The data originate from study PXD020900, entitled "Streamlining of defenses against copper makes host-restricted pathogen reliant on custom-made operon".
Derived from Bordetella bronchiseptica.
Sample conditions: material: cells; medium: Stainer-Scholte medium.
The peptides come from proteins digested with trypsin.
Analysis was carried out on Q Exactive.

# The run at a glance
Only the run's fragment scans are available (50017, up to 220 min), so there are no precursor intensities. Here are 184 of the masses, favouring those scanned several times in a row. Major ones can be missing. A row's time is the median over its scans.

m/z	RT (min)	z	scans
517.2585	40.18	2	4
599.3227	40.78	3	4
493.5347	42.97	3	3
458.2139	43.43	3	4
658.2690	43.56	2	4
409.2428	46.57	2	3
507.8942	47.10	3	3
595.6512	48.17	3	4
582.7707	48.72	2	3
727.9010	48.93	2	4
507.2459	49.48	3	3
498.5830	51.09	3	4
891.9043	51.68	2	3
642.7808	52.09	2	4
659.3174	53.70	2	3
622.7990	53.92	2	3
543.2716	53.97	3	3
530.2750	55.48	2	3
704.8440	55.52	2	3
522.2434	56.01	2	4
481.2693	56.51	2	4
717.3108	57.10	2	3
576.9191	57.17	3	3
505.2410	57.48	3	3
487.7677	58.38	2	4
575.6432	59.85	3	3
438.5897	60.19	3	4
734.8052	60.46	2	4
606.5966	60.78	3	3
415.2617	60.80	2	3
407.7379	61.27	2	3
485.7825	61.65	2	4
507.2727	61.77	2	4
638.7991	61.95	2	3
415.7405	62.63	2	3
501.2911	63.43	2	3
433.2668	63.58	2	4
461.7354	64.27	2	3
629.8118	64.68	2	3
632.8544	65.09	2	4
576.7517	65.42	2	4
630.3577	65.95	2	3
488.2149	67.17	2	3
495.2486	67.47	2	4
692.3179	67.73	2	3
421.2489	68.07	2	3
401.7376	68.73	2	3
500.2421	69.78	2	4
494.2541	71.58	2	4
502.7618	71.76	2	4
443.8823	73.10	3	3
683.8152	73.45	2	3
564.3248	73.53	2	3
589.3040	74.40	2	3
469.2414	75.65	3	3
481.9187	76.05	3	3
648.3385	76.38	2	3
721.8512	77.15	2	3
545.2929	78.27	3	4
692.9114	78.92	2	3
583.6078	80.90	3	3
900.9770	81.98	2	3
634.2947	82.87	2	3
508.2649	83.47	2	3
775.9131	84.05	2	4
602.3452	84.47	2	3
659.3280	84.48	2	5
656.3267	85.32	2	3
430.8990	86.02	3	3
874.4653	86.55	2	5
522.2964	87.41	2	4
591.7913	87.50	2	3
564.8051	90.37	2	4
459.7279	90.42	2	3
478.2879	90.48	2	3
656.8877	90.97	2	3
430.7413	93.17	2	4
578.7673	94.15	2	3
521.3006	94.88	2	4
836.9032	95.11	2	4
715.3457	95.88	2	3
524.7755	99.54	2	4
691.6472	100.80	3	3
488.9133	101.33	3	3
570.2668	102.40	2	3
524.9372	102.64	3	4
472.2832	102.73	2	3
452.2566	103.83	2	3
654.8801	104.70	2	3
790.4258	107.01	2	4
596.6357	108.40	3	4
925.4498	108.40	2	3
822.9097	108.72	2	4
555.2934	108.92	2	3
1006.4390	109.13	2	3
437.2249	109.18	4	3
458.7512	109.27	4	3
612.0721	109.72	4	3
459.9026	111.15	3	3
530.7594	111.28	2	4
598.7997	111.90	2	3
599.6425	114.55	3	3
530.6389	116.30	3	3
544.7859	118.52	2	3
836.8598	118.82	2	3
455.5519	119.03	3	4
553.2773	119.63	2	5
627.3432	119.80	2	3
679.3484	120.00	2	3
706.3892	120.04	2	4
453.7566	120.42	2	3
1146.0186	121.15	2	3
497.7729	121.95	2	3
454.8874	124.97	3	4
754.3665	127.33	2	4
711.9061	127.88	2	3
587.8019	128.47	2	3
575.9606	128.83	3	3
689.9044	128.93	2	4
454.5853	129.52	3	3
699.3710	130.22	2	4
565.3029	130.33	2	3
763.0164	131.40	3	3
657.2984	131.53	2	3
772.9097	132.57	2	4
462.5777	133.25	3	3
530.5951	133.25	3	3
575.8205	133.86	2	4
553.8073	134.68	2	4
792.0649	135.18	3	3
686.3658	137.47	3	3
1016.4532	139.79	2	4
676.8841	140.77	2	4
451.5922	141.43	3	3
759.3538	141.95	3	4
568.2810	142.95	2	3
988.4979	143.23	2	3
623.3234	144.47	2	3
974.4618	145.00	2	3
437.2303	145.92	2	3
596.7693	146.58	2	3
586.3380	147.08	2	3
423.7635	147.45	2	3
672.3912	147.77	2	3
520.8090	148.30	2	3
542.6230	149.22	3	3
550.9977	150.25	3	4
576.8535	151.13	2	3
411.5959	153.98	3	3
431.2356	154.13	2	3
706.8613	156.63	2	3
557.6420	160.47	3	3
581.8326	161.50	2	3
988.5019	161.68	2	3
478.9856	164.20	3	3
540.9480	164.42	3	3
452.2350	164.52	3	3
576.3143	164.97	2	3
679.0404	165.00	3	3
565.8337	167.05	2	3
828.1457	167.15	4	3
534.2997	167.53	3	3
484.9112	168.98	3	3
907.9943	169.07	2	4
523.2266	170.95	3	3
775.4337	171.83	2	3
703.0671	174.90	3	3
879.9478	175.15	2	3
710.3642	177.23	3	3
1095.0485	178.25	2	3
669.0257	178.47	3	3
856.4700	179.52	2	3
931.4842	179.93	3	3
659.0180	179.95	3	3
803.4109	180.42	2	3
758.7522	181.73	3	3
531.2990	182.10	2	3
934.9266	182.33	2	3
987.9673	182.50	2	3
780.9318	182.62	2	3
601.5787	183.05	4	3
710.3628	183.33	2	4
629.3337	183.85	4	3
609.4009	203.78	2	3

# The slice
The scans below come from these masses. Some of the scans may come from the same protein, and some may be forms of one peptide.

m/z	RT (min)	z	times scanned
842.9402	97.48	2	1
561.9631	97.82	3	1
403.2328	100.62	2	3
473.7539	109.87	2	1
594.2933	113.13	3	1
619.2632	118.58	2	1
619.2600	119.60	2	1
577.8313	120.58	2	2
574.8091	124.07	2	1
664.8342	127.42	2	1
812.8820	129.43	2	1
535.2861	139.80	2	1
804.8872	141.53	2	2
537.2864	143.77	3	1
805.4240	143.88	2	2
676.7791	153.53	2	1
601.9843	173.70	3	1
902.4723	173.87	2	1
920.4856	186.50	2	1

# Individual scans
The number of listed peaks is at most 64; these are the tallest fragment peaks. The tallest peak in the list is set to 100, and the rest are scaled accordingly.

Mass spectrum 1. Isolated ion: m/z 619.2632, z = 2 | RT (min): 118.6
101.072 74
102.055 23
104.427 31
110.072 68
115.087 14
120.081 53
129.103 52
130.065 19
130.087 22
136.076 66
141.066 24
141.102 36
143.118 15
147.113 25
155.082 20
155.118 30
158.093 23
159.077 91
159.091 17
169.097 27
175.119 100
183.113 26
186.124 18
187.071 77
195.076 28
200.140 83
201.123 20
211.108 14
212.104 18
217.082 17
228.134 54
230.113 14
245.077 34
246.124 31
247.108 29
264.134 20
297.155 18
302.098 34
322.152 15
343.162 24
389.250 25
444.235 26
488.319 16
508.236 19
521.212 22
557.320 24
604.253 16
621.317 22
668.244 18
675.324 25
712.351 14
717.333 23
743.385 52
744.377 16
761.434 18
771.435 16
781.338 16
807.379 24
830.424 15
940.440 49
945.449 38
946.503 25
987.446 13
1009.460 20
Match: DADEGELWM[Oxidation]R, 0.99
Ions assigned: immonium E = 102.06, y1-NH3 = 158.09, a2 = 159.08, immonium W = 159.09, y1 = 175.12, b2 = 187.07, b3 = 302.10, y2 = 322.15, y3-CH4SO = 444.24, y3 = 508.24, y4-CH4SO = 557.32, y4 = 621.32, y6-CH4SO = 743.39, y6 = 807.38, y8-CH4SO = 987.45

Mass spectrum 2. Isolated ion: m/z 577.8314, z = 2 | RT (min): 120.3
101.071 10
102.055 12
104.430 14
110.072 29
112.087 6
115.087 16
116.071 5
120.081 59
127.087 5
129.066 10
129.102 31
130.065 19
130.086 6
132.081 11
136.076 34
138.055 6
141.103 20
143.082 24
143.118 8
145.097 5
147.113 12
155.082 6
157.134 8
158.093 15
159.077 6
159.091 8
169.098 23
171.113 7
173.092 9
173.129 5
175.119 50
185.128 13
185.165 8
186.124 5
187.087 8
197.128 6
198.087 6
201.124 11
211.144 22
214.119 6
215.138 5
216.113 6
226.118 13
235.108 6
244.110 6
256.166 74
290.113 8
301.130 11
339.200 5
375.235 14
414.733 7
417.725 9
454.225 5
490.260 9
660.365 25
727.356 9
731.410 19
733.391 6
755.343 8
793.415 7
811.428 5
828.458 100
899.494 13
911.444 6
Match: AALAPAGLDTVR, 0.99
Ions assigned: immonium R-NH3 = 112.09, a2 = 115.09, b2 = 143.08, y1-NH3 = 158.09, y1 = 175.12, int(PAG) = 226.12, b3 = 256.17, int(PAGL) = 339.20, y3 = 375.24, y8++ = 414.73, y4 = 490.26, y6 = 660.37, y7 = 731.41, y8-NH3 = 811.43, y8 = 828.46, y9 = 899.49

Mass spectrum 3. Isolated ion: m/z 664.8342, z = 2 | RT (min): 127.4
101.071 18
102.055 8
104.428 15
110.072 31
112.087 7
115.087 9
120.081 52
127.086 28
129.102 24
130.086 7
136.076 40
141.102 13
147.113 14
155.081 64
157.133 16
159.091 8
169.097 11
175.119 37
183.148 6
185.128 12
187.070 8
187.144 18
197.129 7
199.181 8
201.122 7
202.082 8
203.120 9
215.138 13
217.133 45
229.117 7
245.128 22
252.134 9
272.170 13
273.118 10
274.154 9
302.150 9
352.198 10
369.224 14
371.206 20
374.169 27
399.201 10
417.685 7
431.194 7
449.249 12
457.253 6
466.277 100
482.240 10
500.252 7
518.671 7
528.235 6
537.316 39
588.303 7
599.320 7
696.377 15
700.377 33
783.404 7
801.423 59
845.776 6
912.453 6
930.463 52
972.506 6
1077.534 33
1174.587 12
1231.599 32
Match: PGPFETYAPPPR, 0.99
Ions assigned: immonium E = 102.06, immonium R-NH3 = 112.09, immonium F = 120.08, a2 = 127.09, immonium Y = 136.08, int(AP-CO) = 141.10, b2 = 155.08, int(AP) = 169.10, y1 = 175.12, int(PF-CO) = 217.13, int(PF) = 245.13, b3 = 252.13, y2 = 272.17, int(GPF) = 302.15, y3-NH3 = 352.20, y3 = 369.22, a4 = 371.21, int(PFE) = 374.17, b4 = 399.20, int(GPFE) = 431.19, y4-NH3 = 449.25, y4 = 466.28, y5 = 537.32, y6 = 700.38, y7-H2O = 783.40, y7 = 801.42, y8-H2O = 912.45, y8 = 930.46, y9 = 1077.53, y10 = 1174.59, y11 = 1231.60

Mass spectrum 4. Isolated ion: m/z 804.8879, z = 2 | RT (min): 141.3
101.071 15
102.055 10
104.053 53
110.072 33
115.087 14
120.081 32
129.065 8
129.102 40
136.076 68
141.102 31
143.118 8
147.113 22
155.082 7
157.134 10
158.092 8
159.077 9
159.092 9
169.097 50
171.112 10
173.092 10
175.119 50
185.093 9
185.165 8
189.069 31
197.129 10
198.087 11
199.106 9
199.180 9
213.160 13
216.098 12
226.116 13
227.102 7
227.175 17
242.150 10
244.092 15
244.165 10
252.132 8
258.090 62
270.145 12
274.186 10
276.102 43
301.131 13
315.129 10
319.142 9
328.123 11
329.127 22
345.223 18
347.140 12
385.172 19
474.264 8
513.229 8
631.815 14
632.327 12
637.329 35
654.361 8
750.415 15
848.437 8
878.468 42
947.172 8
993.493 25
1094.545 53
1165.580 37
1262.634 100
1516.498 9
Match: MGSAPATDQLYEAVR, 0.99
Ions assigned: immonium Q = 101.07, immonium E = 102.06, immonium M = 104.05, immonium Y = 136.08, int(AP-CO) = 141.10, int(AV-CO) = 143.12, int(AT-H2O) = 155.08, y1-NH3 = 158.09, int(SA) = 159.08, int(AP) = 169.10, int(AV) = 171.11, int(AT) = 173.09, y1 = 175.12, b2 = 189.07, int(GSA-H2O) = 198.09, int(GSA) = 216.10, int(QL) = 242.15, int(DQ) = 244.09, int(PAT-H2O) = 252.13, b3-H2O = 258.09, int(PAT) = 270.15, y2 = 274.19, b3 = 276.10, a4 = 319.14, b4-H2O = 329.13, y3 = 345.22, b4 = 347.14, int(PATD) = 385.17, y4 = 474.26, int(PATDQ) = 513.23, y11++ = 631.82, y5 = 637.33, y6 = 750.42, y7 = 878.47, y8 = 993.49, y9 = 1094.55, y10 = 1165.58, y11 = 1262.63

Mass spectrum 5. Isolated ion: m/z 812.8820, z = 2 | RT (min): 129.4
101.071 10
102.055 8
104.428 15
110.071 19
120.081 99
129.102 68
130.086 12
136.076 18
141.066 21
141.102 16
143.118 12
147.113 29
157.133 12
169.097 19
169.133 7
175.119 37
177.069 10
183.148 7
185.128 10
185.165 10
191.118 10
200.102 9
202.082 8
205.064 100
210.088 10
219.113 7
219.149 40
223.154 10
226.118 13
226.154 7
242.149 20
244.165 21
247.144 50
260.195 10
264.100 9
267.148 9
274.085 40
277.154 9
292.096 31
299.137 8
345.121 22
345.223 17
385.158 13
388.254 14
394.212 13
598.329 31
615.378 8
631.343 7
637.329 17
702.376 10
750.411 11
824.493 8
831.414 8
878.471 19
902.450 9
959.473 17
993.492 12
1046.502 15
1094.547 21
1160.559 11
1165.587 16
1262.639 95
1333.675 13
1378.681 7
Relative to scan 4, this peptide measures about 15.99 Da heavier. Shared peaks include scan 4's y3, y5, y6, y7, y8, y9, y10 and y11. Moved by the same mass: scan 4's b2 to 205.06, b3 to 292.10.
Match: M[Oxidation]GSAPATDQLYEAVR, 0.99
Ions assigned: immonium Q = 101.07, immonium E = 102.06, immonium Y = 136.08, b2-CH4SO = 141.07, y1 = 175.12, a2 = 177.07, b2 = 205.06, a3 = 264.10, b3-H2O = 274.09, b3 = 292.10, b4-CH4SO = 299.14, b4-H2O = 345.12, y3 = 345.22, y5 = 637.33, y6 = 750.41, y7 = 878.47, y8 = 993.49, y9 = 1094.55, y10 = 1165.59, y11 = 1262.64, y12 = 1333.68

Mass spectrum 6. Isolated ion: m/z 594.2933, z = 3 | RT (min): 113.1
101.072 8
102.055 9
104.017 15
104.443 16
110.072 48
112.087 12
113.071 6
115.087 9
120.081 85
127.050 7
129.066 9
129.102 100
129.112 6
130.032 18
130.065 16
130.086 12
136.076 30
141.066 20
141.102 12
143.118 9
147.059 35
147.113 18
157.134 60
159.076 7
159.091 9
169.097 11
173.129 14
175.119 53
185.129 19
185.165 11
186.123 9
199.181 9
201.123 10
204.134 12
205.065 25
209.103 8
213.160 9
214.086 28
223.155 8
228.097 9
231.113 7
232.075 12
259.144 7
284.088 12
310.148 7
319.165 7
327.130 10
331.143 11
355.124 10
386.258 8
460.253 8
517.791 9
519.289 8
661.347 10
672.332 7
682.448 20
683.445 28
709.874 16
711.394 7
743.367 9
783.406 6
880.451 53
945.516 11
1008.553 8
Match: M[Oxidation]GSAPATDQLYEAVRR, 0.85
Ions assigned: immonium Q = 101.07, immonium E = 102.06, immonium R-NH3 = 112.09, immonium R = 129.11, immonium Y = 136.08, b2-CH4SO = 141.07, y1 = 175.12, b2 = 205.07, b3-CH4SO = 228.10, y8++ = 517.79, y11++ = 661.35, y12++ = 709.87

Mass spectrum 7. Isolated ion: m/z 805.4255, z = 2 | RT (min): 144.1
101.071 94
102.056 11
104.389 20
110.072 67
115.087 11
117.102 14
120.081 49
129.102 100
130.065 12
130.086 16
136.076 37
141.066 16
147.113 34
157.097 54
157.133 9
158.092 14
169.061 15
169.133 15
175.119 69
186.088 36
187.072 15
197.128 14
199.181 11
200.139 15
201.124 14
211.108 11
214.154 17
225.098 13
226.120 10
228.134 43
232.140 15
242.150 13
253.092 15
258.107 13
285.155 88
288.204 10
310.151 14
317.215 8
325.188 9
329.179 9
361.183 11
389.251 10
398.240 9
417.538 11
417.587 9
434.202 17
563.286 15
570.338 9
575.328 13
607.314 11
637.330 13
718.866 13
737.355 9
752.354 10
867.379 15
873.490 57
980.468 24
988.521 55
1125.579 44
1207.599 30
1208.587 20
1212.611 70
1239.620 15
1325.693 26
Match: GVQLSHDGQLWTIR, 0.99
Ions assigned: immonium Q = 101.07, immonium H = 110.07, a2 = 129.10, b2 = 157.10, y1-NH3 = 158.09, y1 = 175.12, int(GQ) = 186.09, int(VQ-CO) = 200.14, int(LS) = 201.12, int(QL-CO) = 214.15, int(SH) = 225.10, int(VQ) = 228.13, int(QL) = 242.15, int(HD) = 253.09, b3 = 285.16, y2 = 288.20, int(QLS) = 329.18, y3 = 389.25, b4 = 398.24, y9++ = 563.29, y4 = 575.33, y12-NH3++ = 718.87, b7 = 737.36, y7 = 873.49, y8 = 988.52, y9 = 1125.58, y10 = 1212.61, y11 = 1325.69

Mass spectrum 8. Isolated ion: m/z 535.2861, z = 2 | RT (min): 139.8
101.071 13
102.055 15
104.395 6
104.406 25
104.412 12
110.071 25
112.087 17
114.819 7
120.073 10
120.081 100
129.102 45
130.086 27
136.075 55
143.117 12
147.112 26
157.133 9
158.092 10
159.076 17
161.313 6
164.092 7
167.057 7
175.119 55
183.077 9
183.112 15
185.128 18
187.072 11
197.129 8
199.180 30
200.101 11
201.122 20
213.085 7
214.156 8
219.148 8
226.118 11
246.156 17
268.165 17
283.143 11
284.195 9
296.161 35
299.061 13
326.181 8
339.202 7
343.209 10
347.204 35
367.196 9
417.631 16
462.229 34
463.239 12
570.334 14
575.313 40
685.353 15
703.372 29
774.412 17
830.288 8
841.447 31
Match: [Gln->pyro-Glu]-QALAQIDTAR, 0.99
Ions assigned: immonium Q = 101.07, immonium R-NH3 = 112.09, y1-NH3 = 158.09, y1 = 175.12, b2 = 183.08, y2 = 246.16, a3 = 268.17, b3 = 296.16, a4 = 339.20, y3 = 347.20, b4 = 367.20, y4 = 462.23, y5 = 575.31, y6 = 703.37, y7 = 774.41

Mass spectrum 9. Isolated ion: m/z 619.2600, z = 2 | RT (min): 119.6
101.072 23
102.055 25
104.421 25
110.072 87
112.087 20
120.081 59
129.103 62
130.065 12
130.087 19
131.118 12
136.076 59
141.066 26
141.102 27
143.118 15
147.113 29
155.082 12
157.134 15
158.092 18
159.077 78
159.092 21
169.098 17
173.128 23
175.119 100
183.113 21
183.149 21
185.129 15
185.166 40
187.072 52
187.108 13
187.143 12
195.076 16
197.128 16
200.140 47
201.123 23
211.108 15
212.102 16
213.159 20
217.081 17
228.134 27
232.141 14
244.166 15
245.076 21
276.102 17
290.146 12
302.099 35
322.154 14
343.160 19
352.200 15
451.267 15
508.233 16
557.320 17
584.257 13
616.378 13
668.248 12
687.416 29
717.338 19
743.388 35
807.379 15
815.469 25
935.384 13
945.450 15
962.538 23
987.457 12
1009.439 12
The same precursor as scan 1. The peaks in common include that scan's b2, b3, y1, y2, y3 and y6.
Match: DADEGELWM[Oxidation]R, 0.99
Ions assigned: immonium E = 102.06, immonium R-NH3 = 112.09, y1-NH3 = 158.09, a2 = 159.08, immonium W = 159.09, y1 = 175.12, b2 = 187.07, b3 = 302.10, y2 = 322.15, y3 = 508.23, y4-CH4SO = 557.32, y6-CH4SO = 743.39, y6 = 807.38, y8-CH4SO = 987.46
Probably co-isolated: AGM[Oxidation]FQATVALGR (2+, m/z 619.32): y2 = 232.14, b3 = 276.10, y6 = 616.38, y7 = 687.42, y8 = 815.47, y9 = 962.54

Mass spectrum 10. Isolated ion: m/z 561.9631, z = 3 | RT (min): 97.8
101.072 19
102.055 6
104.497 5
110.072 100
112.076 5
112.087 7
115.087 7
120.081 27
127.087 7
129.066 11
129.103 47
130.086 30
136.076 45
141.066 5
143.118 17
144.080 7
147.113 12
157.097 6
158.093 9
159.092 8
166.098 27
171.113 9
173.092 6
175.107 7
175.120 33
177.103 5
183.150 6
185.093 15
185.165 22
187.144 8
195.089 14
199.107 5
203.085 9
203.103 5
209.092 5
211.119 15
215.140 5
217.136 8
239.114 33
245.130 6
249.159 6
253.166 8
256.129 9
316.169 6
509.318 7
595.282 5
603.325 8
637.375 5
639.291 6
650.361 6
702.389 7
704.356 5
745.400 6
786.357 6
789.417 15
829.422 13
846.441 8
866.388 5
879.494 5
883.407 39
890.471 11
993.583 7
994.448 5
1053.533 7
Match: TTAMILYTSGSTGRPK, 0.90
Ions assigned: immonium R-NH3 = 112.09, y1-H2O = 129.10, y1-NH3 = 130.09, immonium Y = 136.08, y1 = 147.11, a2 = 175.11, b2-H2O = 185.09, b2 = 203.10, b3-H2O = 256.13, y7 = 702.39, y8 = 789.42, y9 = 890.47, y10 = 1053.53

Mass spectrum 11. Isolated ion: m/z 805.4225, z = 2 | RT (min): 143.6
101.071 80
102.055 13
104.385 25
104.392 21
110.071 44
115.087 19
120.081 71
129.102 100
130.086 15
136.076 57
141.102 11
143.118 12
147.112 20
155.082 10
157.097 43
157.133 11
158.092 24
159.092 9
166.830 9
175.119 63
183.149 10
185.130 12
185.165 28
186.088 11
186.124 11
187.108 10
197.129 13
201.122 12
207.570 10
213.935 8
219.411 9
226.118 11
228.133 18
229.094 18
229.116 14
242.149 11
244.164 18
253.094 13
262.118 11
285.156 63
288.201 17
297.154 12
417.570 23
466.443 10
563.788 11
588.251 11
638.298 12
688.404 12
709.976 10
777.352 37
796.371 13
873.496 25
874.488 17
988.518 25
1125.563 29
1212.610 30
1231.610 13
Same precursor as scan 7. Shared peaks include scan 7's b2, b3, y1, y2, y7, y8 and y10.
Match: GVQLSHDGQLWTIR, 0.99
Ions assigned: immonium Q = 101.07, immonium H = 110.07, a2 = 129.10, b2 = 157.10, y1-NH3 = 158.09, immonium W = 159.09, y1 = 175.12, int(GQ) = 186.09, int(LS) = 201.12, int(VQ) = 228.13, int(QL) = 242.15, int(HD) = 253.09, b3 = 285.16, y2 = 288.20, b8-NH3 = 777.35, y7 = 873.50, y8 = 988.52, y10 = 1212.61

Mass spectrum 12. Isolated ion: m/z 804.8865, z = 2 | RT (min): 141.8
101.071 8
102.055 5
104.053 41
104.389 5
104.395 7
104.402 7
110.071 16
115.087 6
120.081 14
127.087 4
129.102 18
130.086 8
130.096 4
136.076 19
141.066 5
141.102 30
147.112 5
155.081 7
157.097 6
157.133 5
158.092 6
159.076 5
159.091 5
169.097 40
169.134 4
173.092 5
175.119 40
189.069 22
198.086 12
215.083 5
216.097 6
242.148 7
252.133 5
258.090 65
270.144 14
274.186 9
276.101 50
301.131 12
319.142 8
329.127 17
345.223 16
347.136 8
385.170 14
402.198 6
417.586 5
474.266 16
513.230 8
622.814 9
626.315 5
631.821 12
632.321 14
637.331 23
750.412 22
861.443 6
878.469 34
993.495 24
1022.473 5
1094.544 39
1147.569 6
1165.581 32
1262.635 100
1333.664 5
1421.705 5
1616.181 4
Same precursor as scan 4. Shared peaks include that scan's y5, y6, y7, y8, y9, y10, y11 and y11++.
Match: MGSAPATDQLYEAVR, 0.99
Ions assigned: immonium Q = 101.07, immonium E = 102.06, immonium M = 104.05, immonium Y = 136.08, int(SA-H2O) = 141.07, int(AP-CO) = 141.10, int(AT-H2O) = 155.08, y1-NH3 = 158.09, int(SA) = 159.08, int(AP) = 169.10, int(AT) = 173.09, y1 = 175.12, b2 = 189.07, int(GSA-H2O) = 198.09, int(GSA) = 216.10, int(QL) = 242.15, int(PAT-H2O) = 252.13, b3-H2O = 258.09, int(PAT) = 270.14, y2 = 274.19, b3 = 276.10, a4 = 319.14, b4-H2O = 329.13, y3 = 345.22, b4 = 347.14, int(PATD) = 385.17, y4 = 474.27, int(PATDQ) = 513.23, y11-H2O++ = 622.81, int(PATDQL) = 626.32, y11++ = 631.82, y11++ isotope = 632.32, y5 = 637.33, y6 = 750.41, y7-NH3 = 861.44, y7 = 878.47, y8 = 993.50, y9 = 1094.54, y10-H2O = 1147.57, y10 = 1165.58, y11 = 1262.64, y12 = 1333.66

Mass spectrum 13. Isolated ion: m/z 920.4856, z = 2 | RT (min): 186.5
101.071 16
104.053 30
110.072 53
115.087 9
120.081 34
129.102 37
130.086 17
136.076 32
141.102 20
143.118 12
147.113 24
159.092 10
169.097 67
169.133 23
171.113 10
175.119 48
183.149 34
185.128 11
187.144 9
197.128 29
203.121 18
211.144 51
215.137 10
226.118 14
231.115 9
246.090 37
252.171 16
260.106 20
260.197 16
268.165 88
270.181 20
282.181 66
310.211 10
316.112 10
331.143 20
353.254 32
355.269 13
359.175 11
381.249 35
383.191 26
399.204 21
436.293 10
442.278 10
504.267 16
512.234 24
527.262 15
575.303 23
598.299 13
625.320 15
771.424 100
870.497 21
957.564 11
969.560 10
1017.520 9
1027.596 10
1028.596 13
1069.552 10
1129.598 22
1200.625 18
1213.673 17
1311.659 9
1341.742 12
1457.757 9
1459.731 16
Match: LPAVMQAC[Carbamidomethyl]VVPVADEIK, 0.99
Ions assigned: immonium Q = 101.07, immonium M = 104.05, y1-H2O = 129.10, y1-NH3 = 130.09, y1 = 147.11, a2 = 183.15, b2 = 211.14, y2 = 260.20, int(PAV) = 268.17, b3 = 282.18, int(ADE) = 316.11, int(MQA) = 331.14, a4 = 353.25, int(VMQ) = 359.18, b4 = 381.25, int(PVAD) = 383.19, int(PAVM) = 399.20, y4 = 504.27, int(PVADE) = 512.23, int(PAVMQ) = 527.26, y5 = 575.30, int(PAVMQA) = 598.30, int(PVADEI) = 625.32, y7 = 771.42, y8 = 870.50, y9 = 969.56, b10 = 1069.55, y10 = 1129.60, y11 = 1200.63, y12-NH3 = 1311.66, y13 = 1459.73

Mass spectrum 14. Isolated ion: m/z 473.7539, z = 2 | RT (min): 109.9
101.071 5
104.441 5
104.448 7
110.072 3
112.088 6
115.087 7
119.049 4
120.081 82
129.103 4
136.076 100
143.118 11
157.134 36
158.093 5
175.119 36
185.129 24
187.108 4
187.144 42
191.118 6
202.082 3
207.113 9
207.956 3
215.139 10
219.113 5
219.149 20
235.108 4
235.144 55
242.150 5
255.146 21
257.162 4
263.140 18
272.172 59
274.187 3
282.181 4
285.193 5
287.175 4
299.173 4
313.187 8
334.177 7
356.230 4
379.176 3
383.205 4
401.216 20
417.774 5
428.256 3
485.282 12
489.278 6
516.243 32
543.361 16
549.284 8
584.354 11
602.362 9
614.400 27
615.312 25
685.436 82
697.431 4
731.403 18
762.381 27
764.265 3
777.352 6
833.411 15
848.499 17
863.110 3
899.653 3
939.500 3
Match: LAFVDEPR, 0.99
Ions assigned: immonium R-NH3 = 112.09, immonium F = 120.08, a2 = 157.13, y1-NH3 = 158.09, y1 = 175.12, b2 = 185.13, y2-NH3 = 255.15, y2 = 272.17, y3-H2O = 383.21, y3 = 401.22, y4 = 516.24, y5 = 615.31, y6 = 762.38, y7 = 833.41
Probably co-isolated: VYAAGLVVR (2+, m/z 474.29): b2 = 263.14, y2 = 274.19, b3 = 334.18, y5 = 543.36, y6 = 614.40, y7 = 685.44, y8 = 848.50

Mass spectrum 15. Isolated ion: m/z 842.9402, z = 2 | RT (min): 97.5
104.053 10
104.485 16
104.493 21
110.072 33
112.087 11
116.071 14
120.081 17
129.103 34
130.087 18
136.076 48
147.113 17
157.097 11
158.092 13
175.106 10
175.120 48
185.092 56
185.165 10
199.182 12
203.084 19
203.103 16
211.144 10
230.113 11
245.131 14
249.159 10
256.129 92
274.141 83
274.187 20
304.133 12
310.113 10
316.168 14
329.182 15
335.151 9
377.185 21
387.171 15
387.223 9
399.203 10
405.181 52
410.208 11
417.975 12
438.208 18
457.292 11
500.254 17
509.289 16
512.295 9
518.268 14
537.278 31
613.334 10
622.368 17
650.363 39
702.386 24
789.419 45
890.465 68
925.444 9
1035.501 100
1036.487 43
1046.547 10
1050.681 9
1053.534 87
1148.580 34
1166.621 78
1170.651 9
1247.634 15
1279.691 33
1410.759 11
Match: TTAMILYTSGSTGRPK at M+1, 0.99
Ions assigned: immonium M = 104.05, immonium R-NH3 = 112.09, y1-H2O = 129.10, y1-NH3 = 130.09, immonium Y = 136.08, y1 = 147.11, a2 = 175.11, b2-H2O = 185.09, int(AM) = 203.08, b2 = 203.10, int(MI) = 245.13, b3-H2O = 256.13, b3 = 274.14, int(TAM) = 304.13, int(AMI) = 316.17, a4 = 377.19, b4-H2O = 387.17, b4 = 405.18, y4 = 457.29, b5-H2O = 500.25, b5 = 518.27, b6-H2O = 613.33, y7 = 702.39, y8 = 789.42, y9 = 890.47, y10-NH3 = 1036.49, y10 = 1053.53, y11 = 1166.62, y12 = 1279.69, y13 = 1410.76

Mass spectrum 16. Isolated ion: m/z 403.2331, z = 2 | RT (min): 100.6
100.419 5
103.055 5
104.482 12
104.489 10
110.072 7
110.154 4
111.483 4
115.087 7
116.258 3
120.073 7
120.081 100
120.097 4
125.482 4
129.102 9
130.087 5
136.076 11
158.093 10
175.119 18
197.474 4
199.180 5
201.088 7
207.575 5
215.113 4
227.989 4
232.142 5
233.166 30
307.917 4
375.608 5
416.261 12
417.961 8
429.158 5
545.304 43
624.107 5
Match: FIEALGR, 0.95
Ions assigned: immonium F = 120.08, y1-NH3 = 158.09, y1 = 175.12, int(EA) = 201.09, y2-NH3 = 215.11, y2 = 232.14, a2 = 233.17, y4 = 416.26, y5 = 545.30

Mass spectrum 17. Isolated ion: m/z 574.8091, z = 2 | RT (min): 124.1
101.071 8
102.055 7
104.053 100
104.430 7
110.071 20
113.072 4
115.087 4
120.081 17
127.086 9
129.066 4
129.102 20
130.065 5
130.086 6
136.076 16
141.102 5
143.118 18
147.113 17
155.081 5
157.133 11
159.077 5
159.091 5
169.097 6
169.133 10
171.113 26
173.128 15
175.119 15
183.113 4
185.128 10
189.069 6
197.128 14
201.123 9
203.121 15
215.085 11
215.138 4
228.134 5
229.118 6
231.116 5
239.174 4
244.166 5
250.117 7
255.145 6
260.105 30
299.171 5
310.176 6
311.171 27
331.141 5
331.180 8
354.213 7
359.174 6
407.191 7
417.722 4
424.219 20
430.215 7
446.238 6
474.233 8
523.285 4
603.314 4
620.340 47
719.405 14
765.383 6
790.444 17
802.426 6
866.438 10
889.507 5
Match: AGMVAVPVNYK, 0.99
Ions assigned: a2 = 101.07, immonium M = 104.05, b2 = 129.07, y1-H2O = 129.10, y1-NH3 = 130.09, immonium Y = 136.08, int(VA-CO) = 143.12, y1 = 147.11, int(VP-CO) = 169.13, int(VA) = 171.11, int(GM) = 189.07, int(VP) = 197.13, int(MV-CO) = 203.12, int(MV) = 231.12, b3 = 260.11, y2 = 310.18, int(PVN) = 311.17, a4 = 331.18, b4 = 359.17, y3-NH3 = 407.19, y3 = 424.22, b5 = 430.22, int(PVNY) = 474.23, y4 = 523.29, y5-NH3 = 603.31, y5 = 620.34, y6 = 719.41, y7 = 790.44, y8 = 889.51

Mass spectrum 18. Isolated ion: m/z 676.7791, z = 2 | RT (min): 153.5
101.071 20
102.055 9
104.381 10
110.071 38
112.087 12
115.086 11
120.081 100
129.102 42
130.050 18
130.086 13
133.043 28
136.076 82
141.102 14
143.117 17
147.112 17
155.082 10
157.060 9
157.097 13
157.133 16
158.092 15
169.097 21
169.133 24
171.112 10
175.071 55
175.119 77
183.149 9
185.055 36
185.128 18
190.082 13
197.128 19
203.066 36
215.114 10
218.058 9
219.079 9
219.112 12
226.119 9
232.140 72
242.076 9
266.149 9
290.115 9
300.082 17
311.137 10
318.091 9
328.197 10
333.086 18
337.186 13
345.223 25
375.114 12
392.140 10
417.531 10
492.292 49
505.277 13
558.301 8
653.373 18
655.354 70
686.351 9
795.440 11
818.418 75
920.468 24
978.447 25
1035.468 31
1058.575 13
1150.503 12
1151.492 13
Match: DSDGC[Carbamidomethyl]YYFIGR, 0.99
Ions assigned: immonium R-NH3 = 112.09, immonium F = 120.08, immonium C(cam) = 133.04, immonium Y = 136.08, int(IG-CO) = 143.12, y1-NH3 = 158.09, int(IG) = 171.11, a2 = 175.07, y1 = 175.12, b2-H2O = 185.06, b2 = 203.07, y2-NH3 = 215.11, int(GC[Carbamidomethyl]) = 218.06, y2 = 232.14, b3-H2O = 300.08, int(YF) = 311.14, b3 = 318.09, y3-NH3 = 328.20, int(DGC[Carbamidomethyl]) = 333.09, y3 = 345.22, b4 = 375.11, y4 = 492.29, y5 = 655.35, y6 = 818.42, y7 = 978.45, y8 = 1035.47, y9 = 1150.50

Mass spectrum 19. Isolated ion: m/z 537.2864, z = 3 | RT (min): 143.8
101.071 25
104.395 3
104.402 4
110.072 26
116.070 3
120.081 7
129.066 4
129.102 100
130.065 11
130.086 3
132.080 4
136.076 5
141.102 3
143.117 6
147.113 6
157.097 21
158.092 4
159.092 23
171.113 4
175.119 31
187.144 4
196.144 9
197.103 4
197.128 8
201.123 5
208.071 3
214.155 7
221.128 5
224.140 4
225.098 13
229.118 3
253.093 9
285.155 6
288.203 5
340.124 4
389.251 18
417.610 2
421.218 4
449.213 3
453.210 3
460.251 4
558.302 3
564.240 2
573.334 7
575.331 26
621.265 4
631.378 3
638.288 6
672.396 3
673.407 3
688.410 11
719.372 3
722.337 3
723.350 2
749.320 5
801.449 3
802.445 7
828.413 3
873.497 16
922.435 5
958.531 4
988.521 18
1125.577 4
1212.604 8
Same neutral mass as scan 7, at another charge and at about the same time. Shared peaks include that scan's y1, y2, y3, y4, y7, y8, y9 and y10.
Match: GVQLSHDGQLWTIR, 0.99
Ions assigned: immonium Q = 101.07, immonium H = 110.07, a2 = 129.10, b2 = 157.10, y1-NH3 = 158.09, immonium W = 159.09, y1 = 175.12, int(SH-CO) = 197.10, int(LS) = 201.12, int(SH) = 225.10, int(HD) = 253.09, b3 = 285.16, y2 = 288.20, int(SHD) = 340.12, y3 = 389.25, b9-NH3++ = 453.21, y4-NH3 = 558.30, y4 = 575.33, y5 = 688.41, y7 = 873.50, b9 = 922.44, y8 = 988.52, y9 = 1125.58, y10 = 1212.60

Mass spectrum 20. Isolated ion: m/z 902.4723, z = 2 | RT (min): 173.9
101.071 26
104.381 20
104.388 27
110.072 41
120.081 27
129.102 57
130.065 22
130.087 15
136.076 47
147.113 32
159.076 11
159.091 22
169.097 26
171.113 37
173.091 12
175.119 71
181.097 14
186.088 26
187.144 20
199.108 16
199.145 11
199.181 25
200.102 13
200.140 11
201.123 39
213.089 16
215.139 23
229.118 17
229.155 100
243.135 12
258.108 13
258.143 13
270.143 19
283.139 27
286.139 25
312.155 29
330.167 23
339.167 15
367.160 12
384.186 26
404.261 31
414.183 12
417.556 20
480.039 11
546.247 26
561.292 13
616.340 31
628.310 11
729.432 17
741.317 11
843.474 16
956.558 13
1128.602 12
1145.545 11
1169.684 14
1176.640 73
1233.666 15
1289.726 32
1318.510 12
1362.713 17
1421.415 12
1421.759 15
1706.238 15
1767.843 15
Match: TPANMLGYLNLPDKTR, 0.99
Ions assigned: immonium Y = 136.08, a2 = 171.11, y1 = 175.12, b2-H2O = 181.10, b2 = 199.11, b3 = 270.14, int(PAN) = 283.14, b4-NH3 = 367.16, b4 = 384.19, y3 = 404.26, int(PANM) = 414.18, y5 = 616.34, b6 = 628.31, y6 = 729.43, y7 = 843.47, y8 = 956.56, y10 = 1176.64, y11 = 1289.73

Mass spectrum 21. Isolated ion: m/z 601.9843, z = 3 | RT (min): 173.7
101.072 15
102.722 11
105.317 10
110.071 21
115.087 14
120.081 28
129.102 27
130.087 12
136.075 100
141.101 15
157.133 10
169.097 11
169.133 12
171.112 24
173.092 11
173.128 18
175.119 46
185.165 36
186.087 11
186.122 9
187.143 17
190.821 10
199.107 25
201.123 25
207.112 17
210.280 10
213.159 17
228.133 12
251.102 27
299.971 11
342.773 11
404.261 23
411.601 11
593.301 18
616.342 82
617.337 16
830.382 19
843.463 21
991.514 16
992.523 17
The same neutral mass as scan 20, at another charge and at about the same time. Shared peaks include scan 20's b2, y1, y3, y5 and y7.
Match: TPANMLGYLNLPDKTR, 0.90
Ions assigned: immonium Y = 136.08, int(PA-CO) = 141.10, int(PA) = 169.10, a2 = 171.11, y1 = 175.12, int(AN) = 186.09, b2 = 199.11, int(LN) = 228.13, y3 = 404.26, y5 = 616.34, b8-H2O = 830.38, y7 = 843.46

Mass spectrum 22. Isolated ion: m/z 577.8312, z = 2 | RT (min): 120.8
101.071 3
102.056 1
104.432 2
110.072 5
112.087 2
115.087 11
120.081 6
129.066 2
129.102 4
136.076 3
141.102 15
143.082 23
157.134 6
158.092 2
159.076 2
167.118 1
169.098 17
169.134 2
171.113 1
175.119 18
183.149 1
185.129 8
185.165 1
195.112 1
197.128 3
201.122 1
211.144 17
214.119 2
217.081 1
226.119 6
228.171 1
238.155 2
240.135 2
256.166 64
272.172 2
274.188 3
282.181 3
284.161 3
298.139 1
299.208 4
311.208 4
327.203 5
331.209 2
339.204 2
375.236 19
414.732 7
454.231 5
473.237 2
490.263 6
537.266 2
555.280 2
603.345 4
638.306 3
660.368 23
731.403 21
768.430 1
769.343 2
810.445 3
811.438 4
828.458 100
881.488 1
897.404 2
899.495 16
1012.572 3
The same precursor as scan 2. Shared peaks include scan 2's y1, y3, y4, y6, y7, y8, y8++ and y9.
Match: AALAPAGLDTVR, 0.99
Ions assigned: int(AG-CO) = 101.07, immonium R-NH3 = 112.09, a2 = 115.09, int(AG) = 129.07, int(AP-CO) = 141.10, b2 = 143.08, int(AL-CO) = 157.13, y1-NH3 = 158.09, int(AP) = 169.10, int(GL) = 171.11, y1 = 175.12, int(AL) = 185.13, int(TV) = 201.12, int(DT) = 217.08, int(PAG) = 226.12, a3 = 228.17, b3-H2O = 238.16, int(APA) = 240.14, b3 = 256.17, y2 = 274.19, int(LAP) = 282.18, a4 = 299.21, b4 = 327.20, int(PAGL) = 339.20, y3 = 375.24, y8++ = 414.73, int(PAGLD) = 454.23, y4-NH3 = 473.24, y4 = 490.26, int(PAGLDT) = 555.28, y5 = 603.35, y6 = 660.37, y7 = 731.40, y8-H2O = 810.45, y8-NH3 = 811.44, y8 = 828.46, y9 = 899.50, y10 = 1012.57

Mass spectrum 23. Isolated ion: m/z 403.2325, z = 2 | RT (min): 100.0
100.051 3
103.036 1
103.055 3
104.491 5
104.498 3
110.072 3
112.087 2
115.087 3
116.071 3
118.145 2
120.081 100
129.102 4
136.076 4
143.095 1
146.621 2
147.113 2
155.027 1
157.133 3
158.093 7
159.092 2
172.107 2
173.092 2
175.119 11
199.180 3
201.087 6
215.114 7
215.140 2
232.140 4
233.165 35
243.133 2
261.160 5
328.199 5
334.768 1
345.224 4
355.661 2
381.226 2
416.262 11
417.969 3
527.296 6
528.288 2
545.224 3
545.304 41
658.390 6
Same precursor as scan 16. Recurring here: that scan's y1, y2, y4 and y5.
Match: FIEALGR, 0.99
Ions assigned: immonium R-NH3 = 112.09, immonium F = 120.08, y1-NH3 = 158.09, int(EA-CO) = 173.09, y1 = 175.12, int(EA) = 201.09, y2-NH3 = 215.11, int(IE-CO) = 215.14, y2 = 232.14, a2 = 233.17, int(IE) = 243.13, b2 = 261.16, y3-NH3 = 328.20, y3 = 345.22, y4 = 416.26, y5-H2O = 527.30, y5 = 545.30, y6 = 658.39

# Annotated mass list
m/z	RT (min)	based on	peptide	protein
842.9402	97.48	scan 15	TTAMILYTSGSTGRPK at M+1	AMP-binding enzyme (A0ABR4RGJ8)
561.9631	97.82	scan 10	TTAMILYTSGSTGRPK	AMP-binding enzyme (A0ABR4RGJ8)
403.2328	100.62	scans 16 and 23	FIEALGR	AMP-binding enzyme (A0ABR4RGJ8)
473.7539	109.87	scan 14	LAFVDEPR	AMP-binding enzyme (A0ABR4RGJ8)
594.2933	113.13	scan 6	M[Oxidation]GSAPATDQLYEAVRR	AMP-binding enzyme (A0ABR4RGJ8)
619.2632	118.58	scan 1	DADEGELWM[Oxidation]R	AMP-binding enzyme (A0ABR4RGJ8)
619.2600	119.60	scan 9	DADEGELWM[Oxidation]R	AMP-binding enzyme (A0ABR4RGJ8)
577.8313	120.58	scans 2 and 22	AALAPAGLDTVR	AMP-binding enzyme (A0ABR4RGJ8)
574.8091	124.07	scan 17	AGMVAVPVNYK	AMP-binding enzyme (A0ABR4RGJ8)
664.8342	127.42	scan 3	PGPFETYAPPPR	AMP-binding enzyme (A0ABR4RGJ8)
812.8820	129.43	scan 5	M[Oxidation]GSAPATDQLYEAVR	AMP-binding enzyme (A0ABR4RGJ8)
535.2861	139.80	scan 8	[Gln->pyro-Glu]-QALAQIDTAR	AMP-binding enzyme (A0ABR4RGJ8)
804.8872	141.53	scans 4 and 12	MGSAPATDQLYEAVR	AMP-binding enzyme (A0ABR4RGJ8)
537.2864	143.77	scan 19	GVQLSHDGQLWTIR	AMP-binding enzyme (A0ABR4RGJ8)
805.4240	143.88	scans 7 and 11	GVQLSHDGQLWTIR	AMP-binding enzyme (A0ABR4RGJ8)
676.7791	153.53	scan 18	DSDGC[Carbamidomethyl]YYFIGR	AMP-binding enzyme (A0ABR4RGJ8)
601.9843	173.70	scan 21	TPANMLGYLNLPDKTR	AMP-binding enzyme (A0ABR4RGJ8)
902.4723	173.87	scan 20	TPANMLGYLNLPDKTR	AMP-binding enzyme (A0ABR4RGJ8)
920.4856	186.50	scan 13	LPAVMQAC[Carbamidomethyl]VVPVADEIK	AMP-binding enzyme (A0ABR4RGJ8)

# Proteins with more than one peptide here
- Scans 1, 2, 3, 4, 5, 6, 7, 8, 9, 10, 11, 12, 13, 14, 15, 16, 17, 18, 19, 20, 21, 22 and 23: 14 peptides of AMP-binding enzyme (L490_0926, A0ABR4RGJ8). These scans cover residues 79-89, 106-125, 137-178, 228-234, 255-264, 270-285, 338-363, 381-391 and 415-431 of its 496 residues.